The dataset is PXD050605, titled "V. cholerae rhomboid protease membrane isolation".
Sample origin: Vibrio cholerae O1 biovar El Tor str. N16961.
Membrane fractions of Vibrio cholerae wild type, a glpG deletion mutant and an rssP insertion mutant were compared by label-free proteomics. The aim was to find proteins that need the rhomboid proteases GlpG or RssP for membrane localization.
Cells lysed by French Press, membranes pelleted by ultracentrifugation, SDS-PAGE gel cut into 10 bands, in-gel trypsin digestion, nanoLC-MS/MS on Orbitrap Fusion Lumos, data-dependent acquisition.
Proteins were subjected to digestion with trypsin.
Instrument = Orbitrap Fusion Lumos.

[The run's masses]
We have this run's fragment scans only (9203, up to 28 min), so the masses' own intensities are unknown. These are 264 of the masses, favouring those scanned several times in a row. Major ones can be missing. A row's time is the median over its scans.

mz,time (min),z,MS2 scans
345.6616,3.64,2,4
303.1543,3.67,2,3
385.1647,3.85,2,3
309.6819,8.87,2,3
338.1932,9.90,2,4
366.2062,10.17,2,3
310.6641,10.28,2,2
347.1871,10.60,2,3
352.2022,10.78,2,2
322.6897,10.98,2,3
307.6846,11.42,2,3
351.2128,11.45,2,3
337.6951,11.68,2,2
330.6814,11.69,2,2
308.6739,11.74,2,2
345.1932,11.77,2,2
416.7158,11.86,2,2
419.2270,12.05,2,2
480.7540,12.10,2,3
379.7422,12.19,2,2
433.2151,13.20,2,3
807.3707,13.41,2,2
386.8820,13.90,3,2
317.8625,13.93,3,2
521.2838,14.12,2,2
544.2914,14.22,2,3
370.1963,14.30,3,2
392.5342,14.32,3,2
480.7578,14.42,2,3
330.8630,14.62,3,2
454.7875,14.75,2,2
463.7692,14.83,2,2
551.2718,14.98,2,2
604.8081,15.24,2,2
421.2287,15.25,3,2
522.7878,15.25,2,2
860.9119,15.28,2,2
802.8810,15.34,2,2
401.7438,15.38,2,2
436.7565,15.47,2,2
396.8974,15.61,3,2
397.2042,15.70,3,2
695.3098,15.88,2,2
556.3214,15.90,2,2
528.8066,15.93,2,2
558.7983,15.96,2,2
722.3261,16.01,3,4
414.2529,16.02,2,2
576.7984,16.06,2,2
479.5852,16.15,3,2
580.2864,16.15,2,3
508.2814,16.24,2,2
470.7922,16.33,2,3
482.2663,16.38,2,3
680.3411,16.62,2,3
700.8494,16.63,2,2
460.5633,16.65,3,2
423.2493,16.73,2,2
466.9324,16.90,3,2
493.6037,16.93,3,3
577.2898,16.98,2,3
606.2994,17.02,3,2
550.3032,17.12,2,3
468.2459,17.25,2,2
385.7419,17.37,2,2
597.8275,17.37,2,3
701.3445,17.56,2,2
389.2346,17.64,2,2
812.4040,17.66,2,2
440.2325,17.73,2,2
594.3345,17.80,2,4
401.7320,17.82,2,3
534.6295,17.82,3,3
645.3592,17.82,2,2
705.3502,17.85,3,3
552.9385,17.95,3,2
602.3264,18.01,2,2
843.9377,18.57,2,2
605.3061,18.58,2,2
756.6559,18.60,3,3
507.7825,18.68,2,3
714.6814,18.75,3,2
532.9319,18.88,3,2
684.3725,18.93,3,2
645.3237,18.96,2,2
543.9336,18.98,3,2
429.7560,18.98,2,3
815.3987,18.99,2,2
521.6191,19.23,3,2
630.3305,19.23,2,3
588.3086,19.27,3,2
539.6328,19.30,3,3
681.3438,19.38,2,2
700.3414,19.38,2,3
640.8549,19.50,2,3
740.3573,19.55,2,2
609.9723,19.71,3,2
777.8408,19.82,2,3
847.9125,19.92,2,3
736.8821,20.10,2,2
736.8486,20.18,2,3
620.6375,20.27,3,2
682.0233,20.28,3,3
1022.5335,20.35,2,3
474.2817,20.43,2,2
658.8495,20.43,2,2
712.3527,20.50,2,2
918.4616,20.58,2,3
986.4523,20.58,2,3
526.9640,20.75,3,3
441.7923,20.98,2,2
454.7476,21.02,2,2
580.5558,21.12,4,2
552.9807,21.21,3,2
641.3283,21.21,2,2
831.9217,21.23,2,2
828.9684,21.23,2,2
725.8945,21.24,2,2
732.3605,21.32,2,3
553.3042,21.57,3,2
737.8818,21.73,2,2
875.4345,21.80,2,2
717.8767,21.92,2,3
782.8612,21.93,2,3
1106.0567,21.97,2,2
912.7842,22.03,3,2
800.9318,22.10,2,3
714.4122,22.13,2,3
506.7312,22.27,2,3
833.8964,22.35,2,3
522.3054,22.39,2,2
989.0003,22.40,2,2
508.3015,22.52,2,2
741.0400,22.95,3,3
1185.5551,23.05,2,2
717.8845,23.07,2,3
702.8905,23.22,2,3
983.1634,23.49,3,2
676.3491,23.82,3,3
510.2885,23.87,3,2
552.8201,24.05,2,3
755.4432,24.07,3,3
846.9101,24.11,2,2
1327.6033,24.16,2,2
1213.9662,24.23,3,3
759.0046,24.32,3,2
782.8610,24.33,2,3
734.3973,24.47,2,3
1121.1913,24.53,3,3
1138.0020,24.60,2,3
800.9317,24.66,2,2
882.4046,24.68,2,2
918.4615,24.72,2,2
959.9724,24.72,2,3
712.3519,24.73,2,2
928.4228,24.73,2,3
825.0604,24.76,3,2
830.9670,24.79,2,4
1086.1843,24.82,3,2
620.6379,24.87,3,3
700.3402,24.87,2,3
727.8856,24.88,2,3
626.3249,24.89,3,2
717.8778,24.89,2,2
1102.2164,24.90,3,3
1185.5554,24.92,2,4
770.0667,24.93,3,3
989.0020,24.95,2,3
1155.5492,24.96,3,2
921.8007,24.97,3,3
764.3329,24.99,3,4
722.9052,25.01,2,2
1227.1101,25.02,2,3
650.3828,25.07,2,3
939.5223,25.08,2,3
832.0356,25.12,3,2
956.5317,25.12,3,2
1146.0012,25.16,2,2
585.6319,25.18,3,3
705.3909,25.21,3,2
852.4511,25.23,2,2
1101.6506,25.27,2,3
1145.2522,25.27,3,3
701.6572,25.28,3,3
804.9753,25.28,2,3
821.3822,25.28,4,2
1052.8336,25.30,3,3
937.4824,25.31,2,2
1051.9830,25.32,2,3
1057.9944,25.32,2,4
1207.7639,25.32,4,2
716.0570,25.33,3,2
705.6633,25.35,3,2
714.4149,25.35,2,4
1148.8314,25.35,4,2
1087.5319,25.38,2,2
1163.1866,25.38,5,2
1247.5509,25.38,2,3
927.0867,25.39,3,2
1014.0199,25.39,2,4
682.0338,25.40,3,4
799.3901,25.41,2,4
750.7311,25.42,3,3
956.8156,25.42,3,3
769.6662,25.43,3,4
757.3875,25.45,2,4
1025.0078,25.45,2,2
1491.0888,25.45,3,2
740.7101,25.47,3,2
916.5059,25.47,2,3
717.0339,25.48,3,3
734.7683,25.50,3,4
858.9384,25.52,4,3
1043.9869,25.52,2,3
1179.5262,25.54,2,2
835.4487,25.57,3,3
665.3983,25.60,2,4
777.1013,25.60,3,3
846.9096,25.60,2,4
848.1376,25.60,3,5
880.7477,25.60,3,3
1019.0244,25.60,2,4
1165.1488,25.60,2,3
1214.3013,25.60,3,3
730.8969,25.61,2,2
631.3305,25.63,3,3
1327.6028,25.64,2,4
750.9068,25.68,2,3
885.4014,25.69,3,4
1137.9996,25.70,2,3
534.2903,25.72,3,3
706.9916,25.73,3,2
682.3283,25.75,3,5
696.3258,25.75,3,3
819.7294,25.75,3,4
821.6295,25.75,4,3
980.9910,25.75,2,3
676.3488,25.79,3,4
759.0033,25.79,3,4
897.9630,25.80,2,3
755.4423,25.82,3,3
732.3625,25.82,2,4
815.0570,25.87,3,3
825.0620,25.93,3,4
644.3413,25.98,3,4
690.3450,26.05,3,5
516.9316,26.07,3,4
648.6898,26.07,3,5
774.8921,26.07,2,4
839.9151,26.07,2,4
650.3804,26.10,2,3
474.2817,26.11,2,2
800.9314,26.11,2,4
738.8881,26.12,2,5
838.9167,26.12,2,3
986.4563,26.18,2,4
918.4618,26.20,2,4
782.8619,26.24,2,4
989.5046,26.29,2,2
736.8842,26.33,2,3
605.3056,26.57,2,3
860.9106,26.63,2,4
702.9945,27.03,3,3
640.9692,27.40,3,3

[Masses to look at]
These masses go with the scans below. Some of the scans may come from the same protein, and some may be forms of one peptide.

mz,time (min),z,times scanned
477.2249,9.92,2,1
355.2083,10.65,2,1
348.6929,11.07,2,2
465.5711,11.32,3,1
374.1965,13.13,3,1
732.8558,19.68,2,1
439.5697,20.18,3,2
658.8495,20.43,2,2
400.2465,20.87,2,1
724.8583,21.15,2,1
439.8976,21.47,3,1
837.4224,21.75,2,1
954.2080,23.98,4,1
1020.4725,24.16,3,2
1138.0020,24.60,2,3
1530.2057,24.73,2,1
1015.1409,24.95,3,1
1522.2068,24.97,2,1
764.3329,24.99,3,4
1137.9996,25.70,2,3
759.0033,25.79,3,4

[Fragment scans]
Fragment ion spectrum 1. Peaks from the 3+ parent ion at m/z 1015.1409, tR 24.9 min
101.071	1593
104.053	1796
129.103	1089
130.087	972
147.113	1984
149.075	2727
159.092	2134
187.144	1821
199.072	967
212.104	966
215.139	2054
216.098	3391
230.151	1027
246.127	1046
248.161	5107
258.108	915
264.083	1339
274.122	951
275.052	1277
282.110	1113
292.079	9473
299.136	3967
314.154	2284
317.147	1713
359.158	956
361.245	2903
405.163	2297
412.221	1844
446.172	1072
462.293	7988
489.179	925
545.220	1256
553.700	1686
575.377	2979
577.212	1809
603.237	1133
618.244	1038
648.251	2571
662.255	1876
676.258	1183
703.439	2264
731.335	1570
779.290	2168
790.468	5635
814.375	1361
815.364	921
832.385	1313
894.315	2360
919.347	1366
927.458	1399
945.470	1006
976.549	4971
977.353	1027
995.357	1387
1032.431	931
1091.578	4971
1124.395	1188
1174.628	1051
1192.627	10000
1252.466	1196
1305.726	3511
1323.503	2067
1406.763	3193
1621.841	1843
Peptide: MC[+57.0215]IGDAMDTEQAVSQTLTDWSQITLTK
Reliability: 99%
Protein: Heat shock protein HslJ (VC_1663, Q9KRH9)
Labelled peaks: 101.07 [Imm-Q], 104.05 [Imm-M], 129.10 [y1-H2O], 130.09 [y1-NH3], 147.11 [y1], 159.09 [Imm-W], 187.14 [int TL-CO], 215.14 [int TL], 216.10 [int SQ], 230.15 [y2-H2O], 246.13 [int C[+57.0215]I-CO], 248.16 [y2], 258.11 [int EQ], 264.08 [a2], 274.12 [int C[+57.0215]I], 292.08 [b2], 299.14 [int SQT-H2O], 317.15 [int SQT], 359.16 [int TEQ], 361.25 [y3], 405.16 [b3], 446.17 [int C[+57.0215]IGD], 462.29 [y4], 575.38 [y5], 577.21 [b5], 648.25 [b6], 703.44 [y6], 779.29 [b7], 790.47 [y7], 894.32 [b8], 976.55 [y8], 977.35 [b9-H2O], 995.36 [b9], 1091.58 [y9], 1192.63 [y10], 1252.47 [b11], 1323.50 [b12], 1406.76 [y12], 1621.84 [y14]

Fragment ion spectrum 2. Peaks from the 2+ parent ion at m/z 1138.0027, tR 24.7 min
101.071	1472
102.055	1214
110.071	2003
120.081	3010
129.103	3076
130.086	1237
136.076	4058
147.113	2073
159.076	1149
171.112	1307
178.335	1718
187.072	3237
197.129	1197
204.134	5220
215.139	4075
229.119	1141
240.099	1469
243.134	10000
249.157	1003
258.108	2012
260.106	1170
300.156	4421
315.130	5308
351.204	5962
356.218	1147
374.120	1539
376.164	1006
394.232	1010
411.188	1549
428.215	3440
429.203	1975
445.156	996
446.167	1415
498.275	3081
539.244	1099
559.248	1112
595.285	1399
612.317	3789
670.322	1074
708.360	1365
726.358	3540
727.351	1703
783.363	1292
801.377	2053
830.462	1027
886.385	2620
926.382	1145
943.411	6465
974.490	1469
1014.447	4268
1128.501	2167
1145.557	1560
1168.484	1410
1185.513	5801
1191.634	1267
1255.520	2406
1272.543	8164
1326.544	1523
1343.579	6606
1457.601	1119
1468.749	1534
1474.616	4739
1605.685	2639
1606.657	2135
Peptide: LEIGEQMMASGNAGC[+57.0215]NNFFGK
Reliability: 99%
Protein: Heat shock protein HslJ (VC_1663, Q9KRH9)
Labelled peaks: 101.07 [Imm-Q], 102.06 [Imm-E], 120.08 [Imm-F], 129.10 [y1-H2O], 130.09 [y1-NH3], 147.11 [y1], 159.08 [int AS], 171.11 [int IG], 187.07 [int GE], 204.13 [y2], 215.14 [a2], 240.10 [int EQ-H2O], 243.13 [b2], 258.11 [int EQ], 260.11 [int QM], 300.16 [int EIG], 315.13 [int GEQ], 351.20 [y3], 356.22 [b3], 376.16 [int NNF], 428.22 [int IGEQ], 498.28 [y4], 595.29 [y5-NH3], 612.32 [y5], 726.36 [y6], 783.36 [b7-H2O], 801.38 [b7], 886.39 [y7], 926.38 [y8-NH3], 943.41 [y8], 1014.45 [y9], 1128.50 [y10], 1168.48 [y11-NH3], 1185.51 [y11], 1255.52 [y12-NH3], 1272.54 [y12], 1326.54 [y13-NH3], 1343.58 [y13], 1457.60 [y14-NH3], 1474.62 [y14]

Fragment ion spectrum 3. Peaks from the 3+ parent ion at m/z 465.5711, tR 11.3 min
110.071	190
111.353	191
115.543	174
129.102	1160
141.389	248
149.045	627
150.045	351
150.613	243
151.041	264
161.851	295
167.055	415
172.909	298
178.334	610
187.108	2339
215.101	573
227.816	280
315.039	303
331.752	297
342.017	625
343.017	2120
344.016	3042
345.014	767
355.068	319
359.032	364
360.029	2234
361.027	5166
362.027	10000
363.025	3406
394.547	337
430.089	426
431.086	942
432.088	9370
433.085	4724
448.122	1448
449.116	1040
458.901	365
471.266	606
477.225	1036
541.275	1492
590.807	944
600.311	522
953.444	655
Peptide: DVVKSEHEQAPR
Reliability: 90%
Protein: Heat shock protein HslJ (VC_1663, Q9KRH9)
Labelled peaks: 110.07 [Imm-H], 187.11 [a2], 215.10 [b2], 471.27 [y4], 477.23 [y8²⁺], 541.28 [y9²⁺], 590.81 [y10²⁺], 600.31 [y5], 953.44 [y8]

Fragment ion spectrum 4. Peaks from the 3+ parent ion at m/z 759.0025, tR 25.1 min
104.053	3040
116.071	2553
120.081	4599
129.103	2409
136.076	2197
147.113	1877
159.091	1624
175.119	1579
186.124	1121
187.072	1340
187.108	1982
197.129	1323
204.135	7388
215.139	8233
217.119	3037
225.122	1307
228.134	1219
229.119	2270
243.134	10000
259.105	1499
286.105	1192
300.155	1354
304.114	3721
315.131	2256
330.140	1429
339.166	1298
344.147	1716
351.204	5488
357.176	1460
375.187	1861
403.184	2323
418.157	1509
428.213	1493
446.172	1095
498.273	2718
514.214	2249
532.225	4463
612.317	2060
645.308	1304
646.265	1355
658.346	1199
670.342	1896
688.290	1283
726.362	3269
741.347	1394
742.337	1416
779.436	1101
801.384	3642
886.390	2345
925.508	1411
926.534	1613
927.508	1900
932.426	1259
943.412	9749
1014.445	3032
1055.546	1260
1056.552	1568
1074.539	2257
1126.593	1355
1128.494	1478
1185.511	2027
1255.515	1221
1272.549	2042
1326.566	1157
Same neutral mass as scan 2, at another charge and at about the same time. Shared peaks include that scan's y5, y6, y7, y8, y9, y10, y11 and y12.
Peptide: LEIGEQMMASGNAGC[+57.0215]NNFFGK
Reliability: 99%
Protein: Heat shock protein HslJ (VC_1663, Q9KRH9)
Labelled peaks: 104.05 [Imm-M], 120.08 [Imm-F], 129.10 [y1-H2O], 147.11 [y1], 186.12 [y2-H2O], 187.07 [int GE], 187.11 [y2-NH3], 204.14 [y2], 215.14 [a2], 225.12 [b2-H2O], 243.13 [b2], 259.11 [int SGN], 300.16 [int EIG], 315.13 [int GEQ], 330.14 [int ASGN], 351.20 [y3], 428.21 [int IGEQ], 446.17 [int GEQM], 498.27 [y4], 612.32 [y5], 670.34 [b6], 726.36 [y6], 801.38 [b7], 886.39 [y7], 932.43 [b8], 943.41 [y8], 1014.45 [y9], 1128.49 [y10], 1185.51 [y11], 1255.52 [y12-NH3], 1272.55 [y12], 1326.57 [y13-NH3]

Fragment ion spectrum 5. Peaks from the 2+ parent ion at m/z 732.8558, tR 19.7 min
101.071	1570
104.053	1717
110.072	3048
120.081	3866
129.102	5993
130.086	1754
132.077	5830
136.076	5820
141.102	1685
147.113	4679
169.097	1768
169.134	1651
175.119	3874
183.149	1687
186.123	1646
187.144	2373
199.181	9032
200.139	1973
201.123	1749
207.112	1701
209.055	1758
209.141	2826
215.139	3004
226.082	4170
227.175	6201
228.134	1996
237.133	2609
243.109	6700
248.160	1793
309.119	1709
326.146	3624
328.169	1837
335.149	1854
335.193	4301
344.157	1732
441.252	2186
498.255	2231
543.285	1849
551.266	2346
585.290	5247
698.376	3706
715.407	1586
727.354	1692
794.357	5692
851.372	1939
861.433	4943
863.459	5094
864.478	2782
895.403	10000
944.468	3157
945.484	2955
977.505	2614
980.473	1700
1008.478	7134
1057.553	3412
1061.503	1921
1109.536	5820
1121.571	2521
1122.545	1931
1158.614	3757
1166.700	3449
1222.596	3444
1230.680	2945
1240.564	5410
Peptide: NQTLM[+15.9949]YLSYSTK
Reliability: 99%
Protein: CreA protein (VC_A0800, Q9KLE6)
Labelled peaks: 101.07 [Imm-Q], 104.05 [Imm-M], 129.10 [y1-H2O], 130.09 [y1-NH3], 136.08 [Imm-Y], 147.11 [y1], 226.08 [b2-NH3], 243.11 [b2], 248.16 [y2], 326.15 [b3-H2O], 335.19 [y3], 344.16 [b3], 498.26 [y4], 585.29 [y5], 698.38 [y6], 861.43 [y7], 944.47 [y8-CH4SO], 1008.48 [y8], 1057.55 [y9-CH4SO], 1121.57 [y9], 1222.60 [y10]

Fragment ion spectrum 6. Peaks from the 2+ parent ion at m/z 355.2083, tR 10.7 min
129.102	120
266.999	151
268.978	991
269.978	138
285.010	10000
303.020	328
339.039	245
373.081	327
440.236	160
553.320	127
Peptide: no confident match

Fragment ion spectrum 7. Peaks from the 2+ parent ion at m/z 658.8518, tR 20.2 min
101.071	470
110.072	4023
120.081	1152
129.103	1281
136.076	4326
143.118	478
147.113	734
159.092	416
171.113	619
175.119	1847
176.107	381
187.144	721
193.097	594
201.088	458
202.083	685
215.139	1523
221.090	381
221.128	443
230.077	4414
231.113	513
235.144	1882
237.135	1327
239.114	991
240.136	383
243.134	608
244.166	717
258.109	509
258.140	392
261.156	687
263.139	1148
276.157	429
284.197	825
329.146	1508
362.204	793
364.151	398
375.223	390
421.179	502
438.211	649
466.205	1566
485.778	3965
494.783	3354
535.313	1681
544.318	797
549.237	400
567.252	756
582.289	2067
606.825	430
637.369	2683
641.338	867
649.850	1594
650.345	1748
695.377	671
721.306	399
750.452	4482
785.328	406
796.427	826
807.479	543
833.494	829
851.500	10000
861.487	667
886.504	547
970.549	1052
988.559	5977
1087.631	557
Peptide: NDVHTLTFTLR
Reliability: 99%
Protein: Heat shock protein HslJ (VC_1663, Q9KRH9)
Labelled peaks: 110.07 [Imm-H], 120.08 [Imm-F], 175.12 [y1], 187.14 [int TL-CO], 202.08 [a2], 215.14 [int TL], 230.08 [b2], 237.14 [int VH], 239.11 [int HT], 329.15 [b3], 438.21 [a4], 466.21 [b4], 485.78 [y8-H2O²⁺], 494.78 [y8²⁺], 535.31 [y9-H2O²⁺], 544.32 [y9²⁺], 549.24 [b5-H2O], 567.25 [b5], 637.37 [y5], 649.85 [precursor-H2O²⁺], 650.35 [precursor-NH3²⁺], 750.45 [y6], 833.49 [y7-H2O], 851.50 [y7], 970.55 [y8-H2O], 988.56 [y8], 1087.63 [y9]
Further peaks fit a co-eluting peptide: VYAEYGYGDGTTLGYTNK, 3+, precursor 657.97. Ions: 147.11 [y1], 261.16 [y2], 263.14 [b2], 362.20 [y3], 582.29 [y5], 695.38 [y6], 796.43 [y7]

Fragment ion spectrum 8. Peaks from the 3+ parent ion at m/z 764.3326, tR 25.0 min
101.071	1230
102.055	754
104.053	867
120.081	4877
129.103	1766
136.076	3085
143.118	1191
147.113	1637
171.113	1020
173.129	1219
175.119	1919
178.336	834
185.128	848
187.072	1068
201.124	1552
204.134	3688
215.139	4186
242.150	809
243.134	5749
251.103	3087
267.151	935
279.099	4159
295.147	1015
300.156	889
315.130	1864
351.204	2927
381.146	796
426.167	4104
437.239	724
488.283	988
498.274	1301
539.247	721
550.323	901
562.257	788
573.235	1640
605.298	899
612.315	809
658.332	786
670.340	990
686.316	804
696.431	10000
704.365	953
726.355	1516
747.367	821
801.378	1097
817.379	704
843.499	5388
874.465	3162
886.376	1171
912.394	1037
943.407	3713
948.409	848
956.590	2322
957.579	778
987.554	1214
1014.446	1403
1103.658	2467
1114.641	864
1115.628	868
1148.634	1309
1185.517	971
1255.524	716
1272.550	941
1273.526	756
Against scan 2, this peptide measures about 15.99 Da heavier. Shared peaks include that scan's y4, y5, y6, y7, y8, y9, y11 and y12. Shifted by that mass: scan 2's b7 to 817.38.
Peptide: LEIGEQM[+15.9949]MASGNAGC[+57.0215]NNFFGK
Reliability: 60%
Not ruled out: LEIGEQMM[+15.9949]ASGNAGC[+57.0215]NNFFGK, probability 40%
Protein: Heat shock protein HslJ (VC_1663, Q9KRH9)
Labelled peaks under the best match: 101.07 [Imm-Q], 102.06 [Imm-E], 104.05 [Imm-M], 120.08 [Imm-F], 129.10 [y1-H2O], 147.11 [y1], 204.13 [y2], 215.14 [a2], 243.13 [b2], 300.16 [int EIG], 315.13 [int GEQ], 351.20 [y3], 498.27 [y4], 612.32 [y5], 670.34 [b6], 726.36 [y6], 817.38 [b7], 886.38 [y7], 943.41 [y8], 948.41 [b8], 1014.45 [y9], 1185.52 [y11], 1255.52 [y12-NH3], 1272.55 [y12]

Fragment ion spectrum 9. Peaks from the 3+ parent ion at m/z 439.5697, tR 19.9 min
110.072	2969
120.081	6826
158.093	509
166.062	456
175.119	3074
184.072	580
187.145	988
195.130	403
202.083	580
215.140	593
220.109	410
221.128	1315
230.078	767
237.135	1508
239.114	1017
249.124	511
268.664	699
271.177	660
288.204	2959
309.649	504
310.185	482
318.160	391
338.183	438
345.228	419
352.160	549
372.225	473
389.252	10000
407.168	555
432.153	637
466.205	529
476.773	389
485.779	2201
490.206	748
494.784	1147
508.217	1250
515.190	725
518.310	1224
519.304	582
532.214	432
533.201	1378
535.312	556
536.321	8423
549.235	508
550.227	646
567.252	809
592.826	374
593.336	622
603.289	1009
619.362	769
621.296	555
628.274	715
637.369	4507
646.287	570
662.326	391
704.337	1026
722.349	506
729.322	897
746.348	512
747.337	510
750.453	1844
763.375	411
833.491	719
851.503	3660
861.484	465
Same neutral mass as scan 7, at another charge and at about the same time. The peaks in common include that scan's b2, b4, b5, y1, y5, y6, y7 and y8²⁺.
Peptide: NDVHTLTFTLR
Reliability: 99%
Protein: Heat shock protein HslJ (VC_1663, Q9KRH9)
Labelled peaks: 110.07 [Imm-H], 120.08 [Imm-F], 158.09 [y1-NH3], 175.12 [y1], 187.15 [int TL-CO], 195.13 [y3²⁺], 202.08 [a2], 215.14 [int TL], 221.13 [int TF-CO], 230.08 [b2], 237.14 [int VH], 239.11 [int HT], 249.12 [int TF], 268.66 [y4²⁺], 271.18 [y2-NH3], 288.20 [y2], 310.19 [y5-H2O²⁺], 338.18 [int VHT], 352.16 [int DVH], 372.23 [y3-NH3], 389.25 [y3], 466.21 [b4], 485.78 [y8-H2O²⁺], 494.78 [y8²⁺], 518.31 [y4-H2O], 535.31 [y9-H2O²⁺], 536.32 [y4], 550.23 [b5-NH3], 567.25 [b5], 592.83 [y10-H2O²⁺], 619.36 [y5-H2O], 637.37 [y5], 662.33 [b6-H2O], 750.45 [y6], 763.38 [b7-H2O], 833.49 [y7-H2O], 851.50 [y7]

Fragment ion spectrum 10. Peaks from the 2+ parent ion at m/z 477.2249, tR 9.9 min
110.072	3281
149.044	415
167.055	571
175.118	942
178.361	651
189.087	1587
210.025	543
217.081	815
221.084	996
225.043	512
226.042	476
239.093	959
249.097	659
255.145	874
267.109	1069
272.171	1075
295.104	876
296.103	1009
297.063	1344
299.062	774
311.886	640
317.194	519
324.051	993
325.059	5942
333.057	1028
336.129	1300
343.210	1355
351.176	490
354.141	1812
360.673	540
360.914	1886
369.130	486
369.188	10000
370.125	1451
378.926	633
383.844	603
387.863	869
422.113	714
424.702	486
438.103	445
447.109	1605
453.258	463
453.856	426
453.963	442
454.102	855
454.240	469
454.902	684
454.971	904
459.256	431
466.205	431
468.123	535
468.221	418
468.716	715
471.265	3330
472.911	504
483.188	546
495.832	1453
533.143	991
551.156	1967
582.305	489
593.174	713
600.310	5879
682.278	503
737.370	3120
Peptide: SEHEQAPR
Reliability: 99%
Protein: Heat shock protein HslJ (VC_1663, Q9KRH9)
Labelled peaks: 110.07 [Imm-H], 175.12 [y1], 189.09 [a2], 217.08 [b2], 249.10 [int EH-H2O], 255.15 [y2-NH3], 267.11 [int EH], 272.17 [y2], 336.13 [b3-H2O], 343.21 [y3], 354.14 [b3], 360.67 [y6-NH3²⁺], 369.19 [y6²⁺], 424.70 [y7-H2O²⁺], 453.26 [y4-H2O], 454.24 [y4-NH3], 466.21 [int HEQA], 468.22 [precursor-H2O²⁺], 468.72 [precursor-NH3²⁺], 471.27 [y4], 483.19 [b4], 582.31 [y5-H2O], 600.31 [y5], 682.28 [b6], 737.37 [y6]

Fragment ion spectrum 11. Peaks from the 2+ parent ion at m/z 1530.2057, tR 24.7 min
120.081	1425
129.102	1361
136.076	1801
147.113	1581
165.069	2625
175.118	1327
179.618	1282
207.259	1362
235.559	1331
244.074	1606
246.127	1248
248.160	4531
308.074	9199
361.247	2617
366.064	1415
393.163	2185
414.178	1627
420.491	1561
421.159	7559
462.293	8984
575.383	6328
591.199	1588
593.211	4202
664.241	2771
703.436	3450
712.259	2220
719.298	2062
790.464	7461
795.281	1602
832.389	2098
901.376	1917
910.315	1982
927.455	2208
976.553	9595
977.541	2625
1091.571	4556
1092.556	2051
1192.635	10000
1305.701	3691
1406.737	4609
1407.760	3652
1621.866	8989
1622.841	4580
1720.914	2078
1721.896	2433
Relative to scan 1, this peptide measures about 16.00 Da heavier. Shared peaks include that scan's y5, y6, y7, y8, y9, y10, y12 and y14. Moved by the same mass: that scan's b2 to 308.07, b3 to 421.16, b5 to 593.21, b6 to 664.24, b7 to 795.28.
Peptide: M[+15.9949]C[+57.0215]IGDAMDTEQAVSQTLTDWSQITLTK
Reliability: 99%
Protein: Heat shock protein HslJ (VC_1663, Q9KRH9)
Labelled peaks: 129.10 [y1-H2O], 147.11 [y1], 244.07 [b2-CH4SO], 248.16 [y2], 308.07 [b2], 361.25 [y3], 393.16 [a3], 414.18 [b4-CH4SO], 421.16 [b3], 462.29 [y4], 575.38 [y5], 593.21 [b5], 664.24 [b6], 703.44 [y6], 790.46 [y7], 795.28 [b7], 910.32 [b8], 976.55 [y8], 1091.57 [y9], 1192.64 [y10], 1305.70 [y11], 1406.74 [y12], 1621.87 [y14], 1720.91 [y15]

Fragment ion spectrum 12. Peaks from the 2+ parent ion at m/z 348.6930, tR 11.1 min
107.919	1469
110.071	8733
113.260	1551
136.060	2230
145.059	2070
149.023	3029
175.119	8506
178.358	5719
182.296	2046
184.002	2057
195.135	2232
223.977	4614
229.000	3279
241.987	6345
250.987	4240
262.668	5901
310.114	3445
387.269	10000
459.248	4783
Peptide: not identified

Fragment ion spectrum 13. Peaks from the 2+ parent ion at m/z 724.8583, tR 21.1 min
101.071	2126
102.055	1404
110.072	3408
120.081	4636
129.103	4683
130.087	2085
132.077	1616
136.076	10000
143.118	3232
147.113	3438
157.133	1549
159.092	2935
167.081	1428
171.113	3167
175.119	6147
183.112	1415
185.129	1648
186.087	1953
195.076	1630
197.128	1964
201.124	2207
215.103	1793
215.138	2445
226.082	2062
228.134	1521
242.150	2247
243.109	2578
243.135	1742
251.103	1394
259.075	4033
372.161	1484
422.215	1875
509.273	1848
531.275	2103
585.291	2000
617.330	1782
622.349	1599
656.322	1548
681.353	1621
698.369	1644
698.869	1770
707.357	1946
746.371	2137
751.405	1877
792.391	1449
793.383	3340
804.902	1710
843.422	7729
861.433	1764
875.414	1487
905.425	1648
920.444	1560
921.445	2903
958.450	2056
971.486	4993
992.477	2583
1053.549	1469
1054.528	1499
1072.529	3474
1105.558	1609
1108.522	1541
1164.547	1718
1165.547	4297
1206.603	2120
Against scan 5, this peptide measures about 16.00 Da lighter. The peaks in common include scan 5's b2, y1, y5, y6 and y7. Shifted by that mass: that scan's y8 to 992.48, y9 to 1105.56, y10 to 1206.60.
Peptide: NQTLMYLSYSTK
Reliability: 99%
Protein: CreA protein (VC_A0800, Q9KLE6)
Labelled peaks: 101.07 [Imm-Q], 129.10 [y1-H2O], 130.09 [y1-NH3], 136.08 [Imm-Y], 147.11 [y1], 226.08 [b2-NH3], 243.11 [b2], 422.22 [y7-H2O²⁺], 585.29 [y5], 681.35 [y6-NH3], 698.37 [y6], 843.42 [y7-H2O], 861.43 [y7], 992.48 [y8], 1105.56 [y9], 1206.60 [y10]

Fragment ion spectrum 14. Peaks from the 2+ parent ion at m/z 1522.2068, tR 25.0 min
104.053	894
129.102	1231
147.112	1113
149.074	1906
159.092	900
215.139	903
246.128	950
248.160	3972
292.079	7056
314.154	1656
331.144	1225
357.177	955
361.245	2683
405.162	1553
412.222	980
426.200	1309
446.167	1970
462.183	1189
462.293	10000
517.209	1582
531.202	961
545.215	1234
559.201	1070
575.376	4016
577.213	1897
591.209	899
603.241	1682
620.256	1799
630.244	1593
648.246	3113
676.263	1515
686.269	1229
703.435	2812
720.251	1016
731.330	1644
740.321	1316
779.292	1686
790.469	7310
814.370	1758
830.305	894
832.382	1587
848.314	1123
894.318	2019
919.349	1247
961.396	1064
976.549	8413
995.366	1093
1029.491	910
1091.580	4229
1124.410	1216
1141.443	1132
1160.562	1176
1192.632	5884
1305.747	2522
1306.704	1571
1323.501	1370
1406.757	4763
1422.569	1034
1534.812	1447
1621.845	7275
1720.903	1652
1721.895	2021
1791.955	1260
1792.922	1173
The same neutral mass as scan 1, at another charge and at about the same time. Recurring here: that scan's y5, y6, y7, y8, y9, y10, y12 and y14.
Peptide: MC[+57.0215]IGDAMDTEQAVSQTLTDWSQITLTK
Reliability: 99%
Protein: Heat shock protein HslJ (VC_1663, Q9KRH9)
Labelled peaks: 104.05 [Imm-M], 129.10 [y1-H2O], 147.11 [y1], 159.09 [Imm-W], 215.14 [int TL], 248.16 [y2], 292.08 [b2], 331.14 [int C[+57.0215]IG], 357.18 [int IGDA], 361.25 [y3], 405.16 [b3], 462.18 [b4], 462.29 [y4], 517.21 [int DWSQ], 559.20 [b5-H2O], 575.38 [y5], 577.21 [b5], 620.26 [a6], 630.24 [b6-H2O], 648.25 [b6], 703.44 [y6], 779.29 [b7], 790.47 [y7], 894.32 [b8], 976.55 [y8], 995.37 [b9], 1091.58 [y9], 1124.41 [b10], 1192.63 [y10], 1323.50 [b12], 1406.76 [y12], 1422.57 [b13], 1534.81 [y13], 1621.85 [y14], 1720.90 [y15], 1721.90 [y15 M+1], 1791.96 [y16]

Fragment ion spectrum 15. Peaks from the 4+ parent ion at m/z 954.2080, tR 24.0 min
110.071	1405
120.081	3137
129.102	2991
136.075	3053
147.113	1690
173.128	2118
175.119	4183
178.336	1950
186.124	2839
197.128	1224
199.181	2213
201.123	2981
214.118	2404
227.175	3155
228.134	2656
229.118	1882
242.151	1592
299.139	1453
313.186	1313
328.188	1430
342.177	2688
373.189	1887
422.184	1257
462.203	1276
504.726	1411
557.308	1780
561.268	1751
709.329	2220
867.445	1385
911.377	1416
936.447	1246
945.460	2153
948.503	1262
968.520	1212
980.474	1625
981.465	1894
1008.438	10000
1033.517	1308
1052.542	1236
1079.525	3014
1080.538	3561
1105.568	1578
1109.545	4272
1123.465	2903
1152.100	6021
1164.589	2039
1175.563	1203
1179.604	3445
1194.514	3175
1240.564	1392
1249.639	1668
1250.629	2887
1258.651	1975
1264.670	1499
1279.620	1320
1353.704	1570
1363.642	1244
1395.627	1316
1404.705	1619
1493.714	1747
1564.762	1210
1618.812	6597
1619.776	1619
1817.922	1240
Peptide: INNLTDPVVTGVTC[+57.0215]HVASIEADLSLADPSDSSISC[+57.0215]R
Reliability: 90%
Protein: CreA protein (VC_A0800, Q9KLE6)
Labelled peaks: 110.07 [Imm-H], 175.12 [y1], 228.13 [b2], 342.18 [b3], 422.18 [y3], 504.73 [y9²⁺], 709.33 [y6], 867.45 [b8], 911.38 [y8], 948.50 [b9-H2O], 1008.44 [y9], 1123.47 [y10], 1194.51 [y11]

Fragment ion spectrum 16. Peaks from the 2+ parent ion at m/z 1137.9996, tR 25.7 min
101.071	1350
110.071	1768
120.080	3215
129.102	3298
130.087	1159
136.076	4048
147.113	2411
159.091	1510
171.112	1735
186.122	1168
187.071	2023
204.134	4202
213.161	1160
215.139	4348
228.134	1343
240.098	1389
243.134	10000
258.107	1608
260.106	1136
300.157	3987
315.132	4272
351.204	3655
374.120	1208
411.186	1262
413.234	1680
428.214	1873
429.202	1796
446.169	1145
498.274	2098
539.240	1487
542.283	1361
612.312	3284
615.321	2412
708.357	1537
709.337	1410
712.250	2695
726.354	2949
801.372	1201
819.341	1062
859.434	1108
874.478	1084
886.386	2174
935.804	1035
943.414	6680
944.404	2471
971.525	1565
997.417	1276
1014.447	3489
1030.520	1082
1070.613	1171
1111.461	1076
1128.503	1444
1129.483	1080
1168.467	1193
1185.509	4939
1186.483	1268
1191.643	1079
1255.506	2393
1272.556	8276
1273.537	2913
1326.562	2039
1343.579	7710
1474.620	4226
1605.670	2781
Same neutral mass as scan 4, in a different charge state. Shared peaks include scan 4's y5, y6, y7, y8, y9, y10, y11 and y12.
Peptide: LEIGEQMMASGNAGC[+57.0215]NNFFGK
Reliability: 98%
Protein: Heat shock protein HslJ (VC_1663, Q9KRH9)
Labelled peaks: 101.07 [Imm-Q], 120.08 [Imm-F], 129.10 [y1-H2O], 130.09 [y1-NH3], 147.11 [y1], 171.11 [int IG], 186.12 [y2-H2O], 187.07 [int GE], 204.13 [y2], 215.14 [a2], 240.10 [int EQ-H2O], 243.13 [b2], 258.11 [int EQ], 260.11 [int QM], 300.16 [int EIG], 315.13 [int GEQ], 351.20 [y3], 413.23 [b4], 428.21 [int IGEQ], 446.17 [int GEQM], 498.27 [y4], 542.28 [b5], 612.31 [y5], 709.34 [y6-NH3], 726.35 [y6], 801.37 [b7], 886.39 [y7], 943.41 [y8], 997.42 [y9-NH3], 1014.45 [y9], 1111.46 [y10-NH3], 1128.50 [y10], 1129.48 [precursor-NH3²⁺], 1168.47 [y11-NH3], 1185.51 [y11], 1255.51 [y12-NH3], 1272.56 [y12], 1326.56 [y13-NH3], 1343.58 [y13], 1474.62 [y14], 1605.67 [y15]

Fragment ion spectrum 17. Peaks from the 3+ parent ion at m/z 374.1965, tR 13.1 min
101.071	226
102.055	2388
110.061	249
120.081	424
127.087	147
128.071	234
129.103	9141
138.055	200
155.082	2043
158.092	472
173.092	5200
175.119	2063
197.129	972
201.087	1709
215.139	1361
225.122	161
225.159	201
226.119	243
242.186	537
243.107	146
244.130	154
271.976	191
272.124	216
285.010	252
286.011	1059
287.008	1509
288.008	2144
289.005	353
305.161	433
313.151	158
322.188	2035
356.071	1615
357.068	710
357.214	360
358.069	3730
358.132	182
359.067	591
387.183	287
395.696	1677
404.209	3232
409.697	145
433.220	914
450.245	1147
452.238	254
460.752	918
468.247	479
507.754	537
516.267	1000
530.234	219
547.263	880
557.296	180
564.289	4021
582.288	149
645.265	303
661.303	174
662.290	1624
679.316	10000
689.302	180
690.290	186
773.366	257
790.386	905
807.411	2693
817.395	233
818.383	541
Peptide: AELKDNQFR
Reliability: 99%
Protein: Heat shock protein HslJ (VC_1663, Q9KRH9)
Labelled peaks: 101.07 [Imm-Q], 102.06 [Imm-E], 120.08 [Imm-F], 158.09 [y1-NH3], 173.09 [a2], 175.12 [y1], 201.09 [b2], 242.19 [int LK], 243.11 [int NQ], 244.13 [int KD], 305.16 [y2-NH3], 322.19 [y2], 357.21 [int LKD], 395.70 [y6-NH3²⁺], 404.21 [y6²⁺], 433.22 [y3-NH3], 450.25 [y3], 452.24 [y7-NH3²⁺], 460.75 [y7²⁺], 516.27 [y8-H2O²⁺], 547.26 [y4-NH3], 557.30 [b5], 564.29 [y4], 661.30 [y5-H2O], 662.29 [y5-NH3], 679.32 [y5], 790.39 [y6-NH3], 807.41 [y6]

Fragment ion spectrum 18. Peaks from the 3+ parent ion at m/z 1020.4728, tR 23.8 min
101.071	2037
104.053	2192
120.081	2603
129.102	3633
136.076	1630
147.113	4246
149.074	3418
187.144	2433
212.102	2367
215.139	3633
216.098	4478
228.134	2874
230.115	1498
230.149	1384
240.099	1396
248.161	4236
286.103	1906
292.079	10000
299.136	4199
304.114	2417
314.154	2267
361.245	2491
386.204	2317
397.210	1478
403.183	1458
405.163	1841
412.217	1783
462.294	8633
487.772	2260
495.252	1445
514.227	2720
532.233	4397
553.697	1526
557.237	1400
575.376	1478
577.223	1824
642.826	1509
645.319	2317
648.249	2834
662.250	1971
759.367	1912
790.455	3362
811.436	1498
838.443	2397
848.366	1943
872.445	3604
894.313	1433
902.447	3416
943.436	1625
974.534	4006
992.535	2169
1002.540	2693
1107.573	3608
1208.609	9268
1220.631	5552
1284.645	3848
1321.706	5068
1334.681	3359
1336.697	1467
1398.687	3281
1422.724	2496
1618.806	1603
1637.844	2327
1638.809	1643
Same neutral mass as scan 11, at another charge. A modification may sit on another residue here, which would move the fragments between the two sites. Recurring here: scan 11's y1, y2, y3, y4 and y5.
Peptide: MC[+57.0215]IGDAMDTEQAVSQTLTDW[+15.9949]SQITLTK
Reliability: 99%
Protein: Heat shock protein HslJ (VC_1663, Q9KRH9)
Labelled peaks: 101.07 [Imm-Q], 104.05 [Imm-M], 129.10 [y1-H2O], 147.11 [y1], 187.14 [int TL-CO], 212.10 [int QT-H2O], 215.14 [int TL], 216.10 [int SQ], 230.12 [int QT], 230.15 [y2-H2O], 248.16 [y2], 292.08 [b2], 361.25 [y3], 386.20 [int QAVS], 405.16 [b3], 462.29 [y4], 487.77 [y8-H2O²⁺], 575.38 [y5], 648.25 [b6], 894.31 [b8], 974.53 [y8-H2O], 992.54 [y8], 1107.57 [y9], 1208.61 [y10], 1321.71 [y11], 1637.84 [y14]

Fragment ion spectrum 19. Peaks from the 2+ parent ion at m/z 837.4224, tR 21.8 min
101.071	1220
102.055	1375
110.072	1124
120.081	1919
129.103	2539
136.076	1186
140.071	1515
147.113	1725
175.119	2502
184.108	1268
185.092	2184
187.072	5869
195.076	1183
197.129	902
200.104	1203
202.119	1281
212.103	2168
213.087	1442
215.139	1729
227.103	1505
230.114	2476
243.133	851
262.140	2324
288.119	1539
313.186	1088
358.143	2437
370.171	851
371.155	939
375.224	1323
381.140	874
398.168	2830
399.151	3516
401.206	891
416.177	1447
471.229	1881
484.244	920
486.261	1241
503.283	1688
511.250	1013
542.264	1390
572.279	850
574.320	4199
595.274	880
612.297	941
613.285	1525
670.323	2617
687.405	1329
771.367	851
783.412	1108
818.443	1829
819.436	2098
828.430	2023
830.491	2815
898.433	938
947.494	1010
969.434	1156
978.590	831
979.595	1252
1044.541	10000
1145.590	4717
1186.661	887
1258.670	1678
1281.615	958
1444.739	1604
Peptide: QTGEITPEMIAQIDK
Reliability: 99%
Protein: CreA protein (VC_A0800, Q9KLE6)
Labelled peaks: 101.07 [a1], 102.06 [Imm-E], 129.10 [y1-H2O], 147.11 [y1], 187.07 [int GE], 197.13 [int IT-H2O], 200.10 [int AQ], 202.12 [a2], 212.10 [b2-H2O], 213.09 [b2-NH3], 215.14 [int IT], 227.10 [int PE], 230.11 [b2], 243.13 [int EI], 262.14 [y2], 288.12 [int TGE], 313.19 [int IAQ], 358.14 [int PEM], 375.22 [y3], 398.17 [b4-H2O], 399.15 [b4-NH3], 401.21 [int TGEI], 416.18 [b4], 471.23 [int PEMI], 486.26 [y4-NH3], 503.28 [y4], 511.25 [b5-H2O], 542.26 [int PEMIA], 574.32 [y5], 612.30 [b6-H2O], 613.29 [b6-NH3], 670.32 [int PEMIAQ], 687.41 [y6], 818.44 [y7], 947.49 [y8], 969.43 [b9-H2O], 1044.54 [y9], 1145.59 [y10], 1258.67 [y11], 1281.62 [b12-H2O], 1444.74 [y13]

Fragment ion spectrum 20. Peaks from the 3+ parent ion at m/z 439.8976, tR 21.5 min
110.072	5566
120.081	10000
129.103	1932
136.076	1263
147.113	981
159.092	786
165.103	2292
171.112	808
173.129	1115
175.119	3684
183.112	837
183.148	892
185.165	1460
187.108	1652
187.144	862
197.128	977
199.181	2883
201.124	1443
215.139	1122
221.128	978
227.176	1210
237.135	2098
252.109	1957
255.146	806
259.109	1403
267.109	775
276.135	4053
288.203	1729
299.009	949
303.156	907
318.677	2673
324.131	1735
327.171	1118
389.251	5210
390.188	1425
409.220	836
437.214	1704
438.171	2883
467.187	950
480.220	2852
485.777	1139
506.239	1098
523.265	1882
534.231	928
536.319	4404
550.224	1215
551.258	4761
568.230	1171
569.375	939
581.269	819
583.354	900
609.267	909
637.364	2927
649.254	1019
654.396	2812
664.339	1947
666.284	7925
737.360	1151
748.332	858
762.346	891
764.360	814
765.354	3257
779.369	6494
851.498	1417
Relative to scan 7, the neutral mass is about 0.98 Da heavier. Recurring here: that scan's y1, y5 and y7. Moved by the same mass: scan 7's b4 to 467.19, b5 to 568.23.
Peptide: N[+0.9840]DVHTLTFTLR
Reliability: 95%
Protein: Heat shock protein HslJ (VC_1663, Q9KRH9)
Labelled peaks: 110.07 [Imm-H], 120.08 [Imm-F], 175.12 [y1], 288.20 [y2], 389.25 [y3], 467.19 [b4], 485.78 [y8-H2O²⁺], 536.32 [y4], 550.22 [b5-H2O], 568.23 [b5], 637.36 [y5], 764.36 [b7-H2O], 851.50 [y7]

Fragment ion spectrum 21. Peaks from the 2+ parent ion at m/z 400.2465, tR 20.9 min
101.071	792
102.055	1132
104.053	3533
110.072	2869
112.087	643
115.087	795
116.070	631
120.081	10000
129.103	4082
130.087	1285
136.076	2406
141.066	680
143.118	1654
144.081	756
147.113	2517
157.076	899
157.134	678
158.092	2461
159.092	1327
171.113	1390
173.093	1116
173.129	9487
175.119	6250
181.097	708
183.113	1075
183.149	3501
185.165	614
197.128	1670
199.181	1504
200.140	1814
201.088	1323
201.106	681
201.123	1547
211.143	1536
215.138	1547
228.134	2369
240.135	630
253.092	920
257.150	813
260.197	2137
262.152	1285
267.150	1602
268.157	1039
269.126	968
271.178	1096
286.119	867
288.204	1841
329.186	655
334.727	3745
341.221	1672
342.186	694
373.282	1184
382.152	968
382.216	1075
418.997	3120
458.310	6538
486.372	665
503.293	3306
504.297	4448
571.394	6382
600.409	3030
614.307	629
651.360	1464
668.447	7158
Peptide: MPLGLIR
Reliability: 75%
Protein: Putative manganese exporter (mneA, A0A0H3AJF5), if the peptide is right
Labelled peaks: 104.05 [Imm-M], 112.09 [Imm-R-NH3], 158.09 [y1-NH3], 175.12 [y1], 201.11 [a2], 271.18 [y2-NH3], 288.20 [y2], 334.73 [y6²⁺], 342.19 [b3], 458.31 [y4], 571.39 [y5], 668.45 [y6]

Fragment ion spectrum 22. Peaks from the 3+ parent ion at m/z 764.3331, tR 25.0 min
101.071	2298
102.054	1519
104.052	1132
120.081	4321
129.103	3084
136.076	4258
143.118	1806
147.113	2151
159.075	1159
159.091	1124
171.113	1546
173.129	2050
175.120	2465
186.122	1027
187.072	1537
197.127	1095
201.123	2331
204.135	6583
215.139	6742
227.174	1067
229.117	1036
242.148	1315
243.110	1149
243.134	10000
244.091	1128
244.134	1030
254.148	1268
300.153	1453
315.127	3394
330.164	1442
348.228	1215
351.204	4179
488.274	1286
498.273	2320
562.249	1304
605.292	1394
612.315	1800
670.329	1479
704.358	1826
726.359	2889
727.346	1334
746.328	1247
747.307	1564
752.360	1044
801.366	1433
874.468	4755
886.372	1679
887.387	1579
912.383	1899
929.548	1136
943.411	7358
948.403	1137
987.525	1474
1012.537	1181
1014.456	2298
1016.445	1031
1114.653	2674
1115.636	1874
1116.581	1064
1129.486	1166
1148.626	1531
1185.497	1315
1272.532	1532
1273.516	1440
Relative to scan 2, the neutral mass is about 15.99 Da heavier. Shared peaks include that scan's y2, y3, y4, y5, y6, y8, y9 and y12.
Peptide: LEIGEQMM[+15.9949]ASGNAGC[+57.0215]NNFFGK
Reliability: 50%
Not ruled out: LEIGEQM[+15.9949]MASGNAGC[+57.0215]NNFFGK, probability 50%
Protein: Heat shock protein HslJ (VC_1663, Q9KRH9)
Labelled peaks under the best match: 101.07 [Imm-Q], 102.05 [Imm-E], 104.05 [Imm-M], 120.08 [Imm-F], 129.10 [y1-H2O], 143.12 [int IG-CO], 147.11 [y1], 159.08 [int AS], 171.11 [int IG], 187.07 [int GE], 204.14 [y2], 215.14 [a2], 243.11 [int GNA], 243.13 [b2], 300.15 [int EIG], 351.20 [y3], 498.27 [y4], 612.32 [y5], 726.36 [y6], 943.41 [y8], 1014.46 [y9], 1272.53 [y12]

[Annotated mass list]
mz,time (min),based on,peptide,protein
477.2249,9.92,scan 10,SEHEQAPR,Heat shock protein HslJ (Q9KRH9)
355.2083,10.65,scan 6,unlabelled,-
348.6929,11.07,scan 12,unlabelled,-
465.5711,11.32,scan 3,DVVKSEHEQAPR,Heat shock protein HslJ (Q9KRH9)
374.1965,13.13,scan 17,AELKDNQFR,Heat shock protein HslJ (Q9KRH9)
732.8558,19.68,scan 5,NQTLM[+15.9949]YLSYSTK,CreA protein (Q9KLE6)
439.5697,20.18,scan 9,NDVHTLTFTLR,Heat shock protein HslJ (Q9KRH9)
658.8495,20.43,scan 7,NDVHTLTFTLR,Heat shock protein HslJ (Q9KRH9)
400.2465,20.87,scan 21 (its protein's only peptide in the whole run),MPLGLIR (uncertain),"mneA, if the peptide is right (rests on one peptide)"
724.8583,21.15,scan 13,NQTLMYLSYSTK,CreA protein (Q9KLE6)
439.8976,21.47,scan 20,N[+0.9840]DVHTLTFTLR,Heat shock protein HslJ (Q9KRH9)
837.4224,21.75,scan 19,QTGEITPEMIAQIDK,CreA protein (Q9KLE6)
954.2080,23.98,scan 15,INNLTDPVVTGVTC[+57.0215]HVASIEADLSLADPSDSSISC[+57.0215]R,CreA protein (Q9KLE6)
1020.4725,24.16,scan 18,MC[+57.0215]IGDAMDTEQAVSQTLTDW[+15.9949]SQITLTK,Heat shock protein HslJ (Q9KRH9)
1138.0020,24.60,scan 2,LEIGEQMMASGNAGC[+57.0215]NNFFGK,Heat shock protein HslJ (Q9KRH9)
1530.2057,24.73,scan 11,M[+15.9949]C[+57.0215]IGDAMDTEQAVSQTLTDWSQITLTK,Heat shock protein HslJ (Q9KRH9)
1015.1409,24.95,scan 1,MC[+57.0215]IGDAMDTEQAVSQTLTDWSQITLTK,Heat shock protein HslJ (Q9KRH9)
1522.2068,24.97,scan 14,MC[+57.0215]IGDAMDTEQAVSQTLTDWSQITLTK,Heat shock protein HslJ (Q9KRH9)
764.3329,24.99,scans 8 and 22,LEIGEQM[+15.9949]MASGNAGC[+57.0215]NNFFGK (site uncertain),Heat shock protein HslJ (Q9KRH9)
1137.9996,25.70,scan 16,LEIGEQMMASGNAGC[+57.0215]NNFFGK,Heat shock protein HslJ (Q9KRH9)
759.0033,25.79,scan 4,LEIGEQMMASGNAGC[+57.0215]NNFFGK,Heat shock protein HslJ (Q9KRH9)

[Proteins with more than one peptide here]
- Scans 1, 2, 3, 4, 7, 8, 9, 10, 11, 14, 16, 17, 18, 20 and 22: 6 peptides of Heat shock protein HslJ (VC_1663, Q9KRH9). These scans cover residues 49-90, 100-126 and 133-143 of its 147 residues.
- Scans 5, 13, 15 and 19: 3 peptides of CreA protein (VC_A0800, Q9KLE6). These scans cover residues 40-90 and 119-130 of its 160 residues.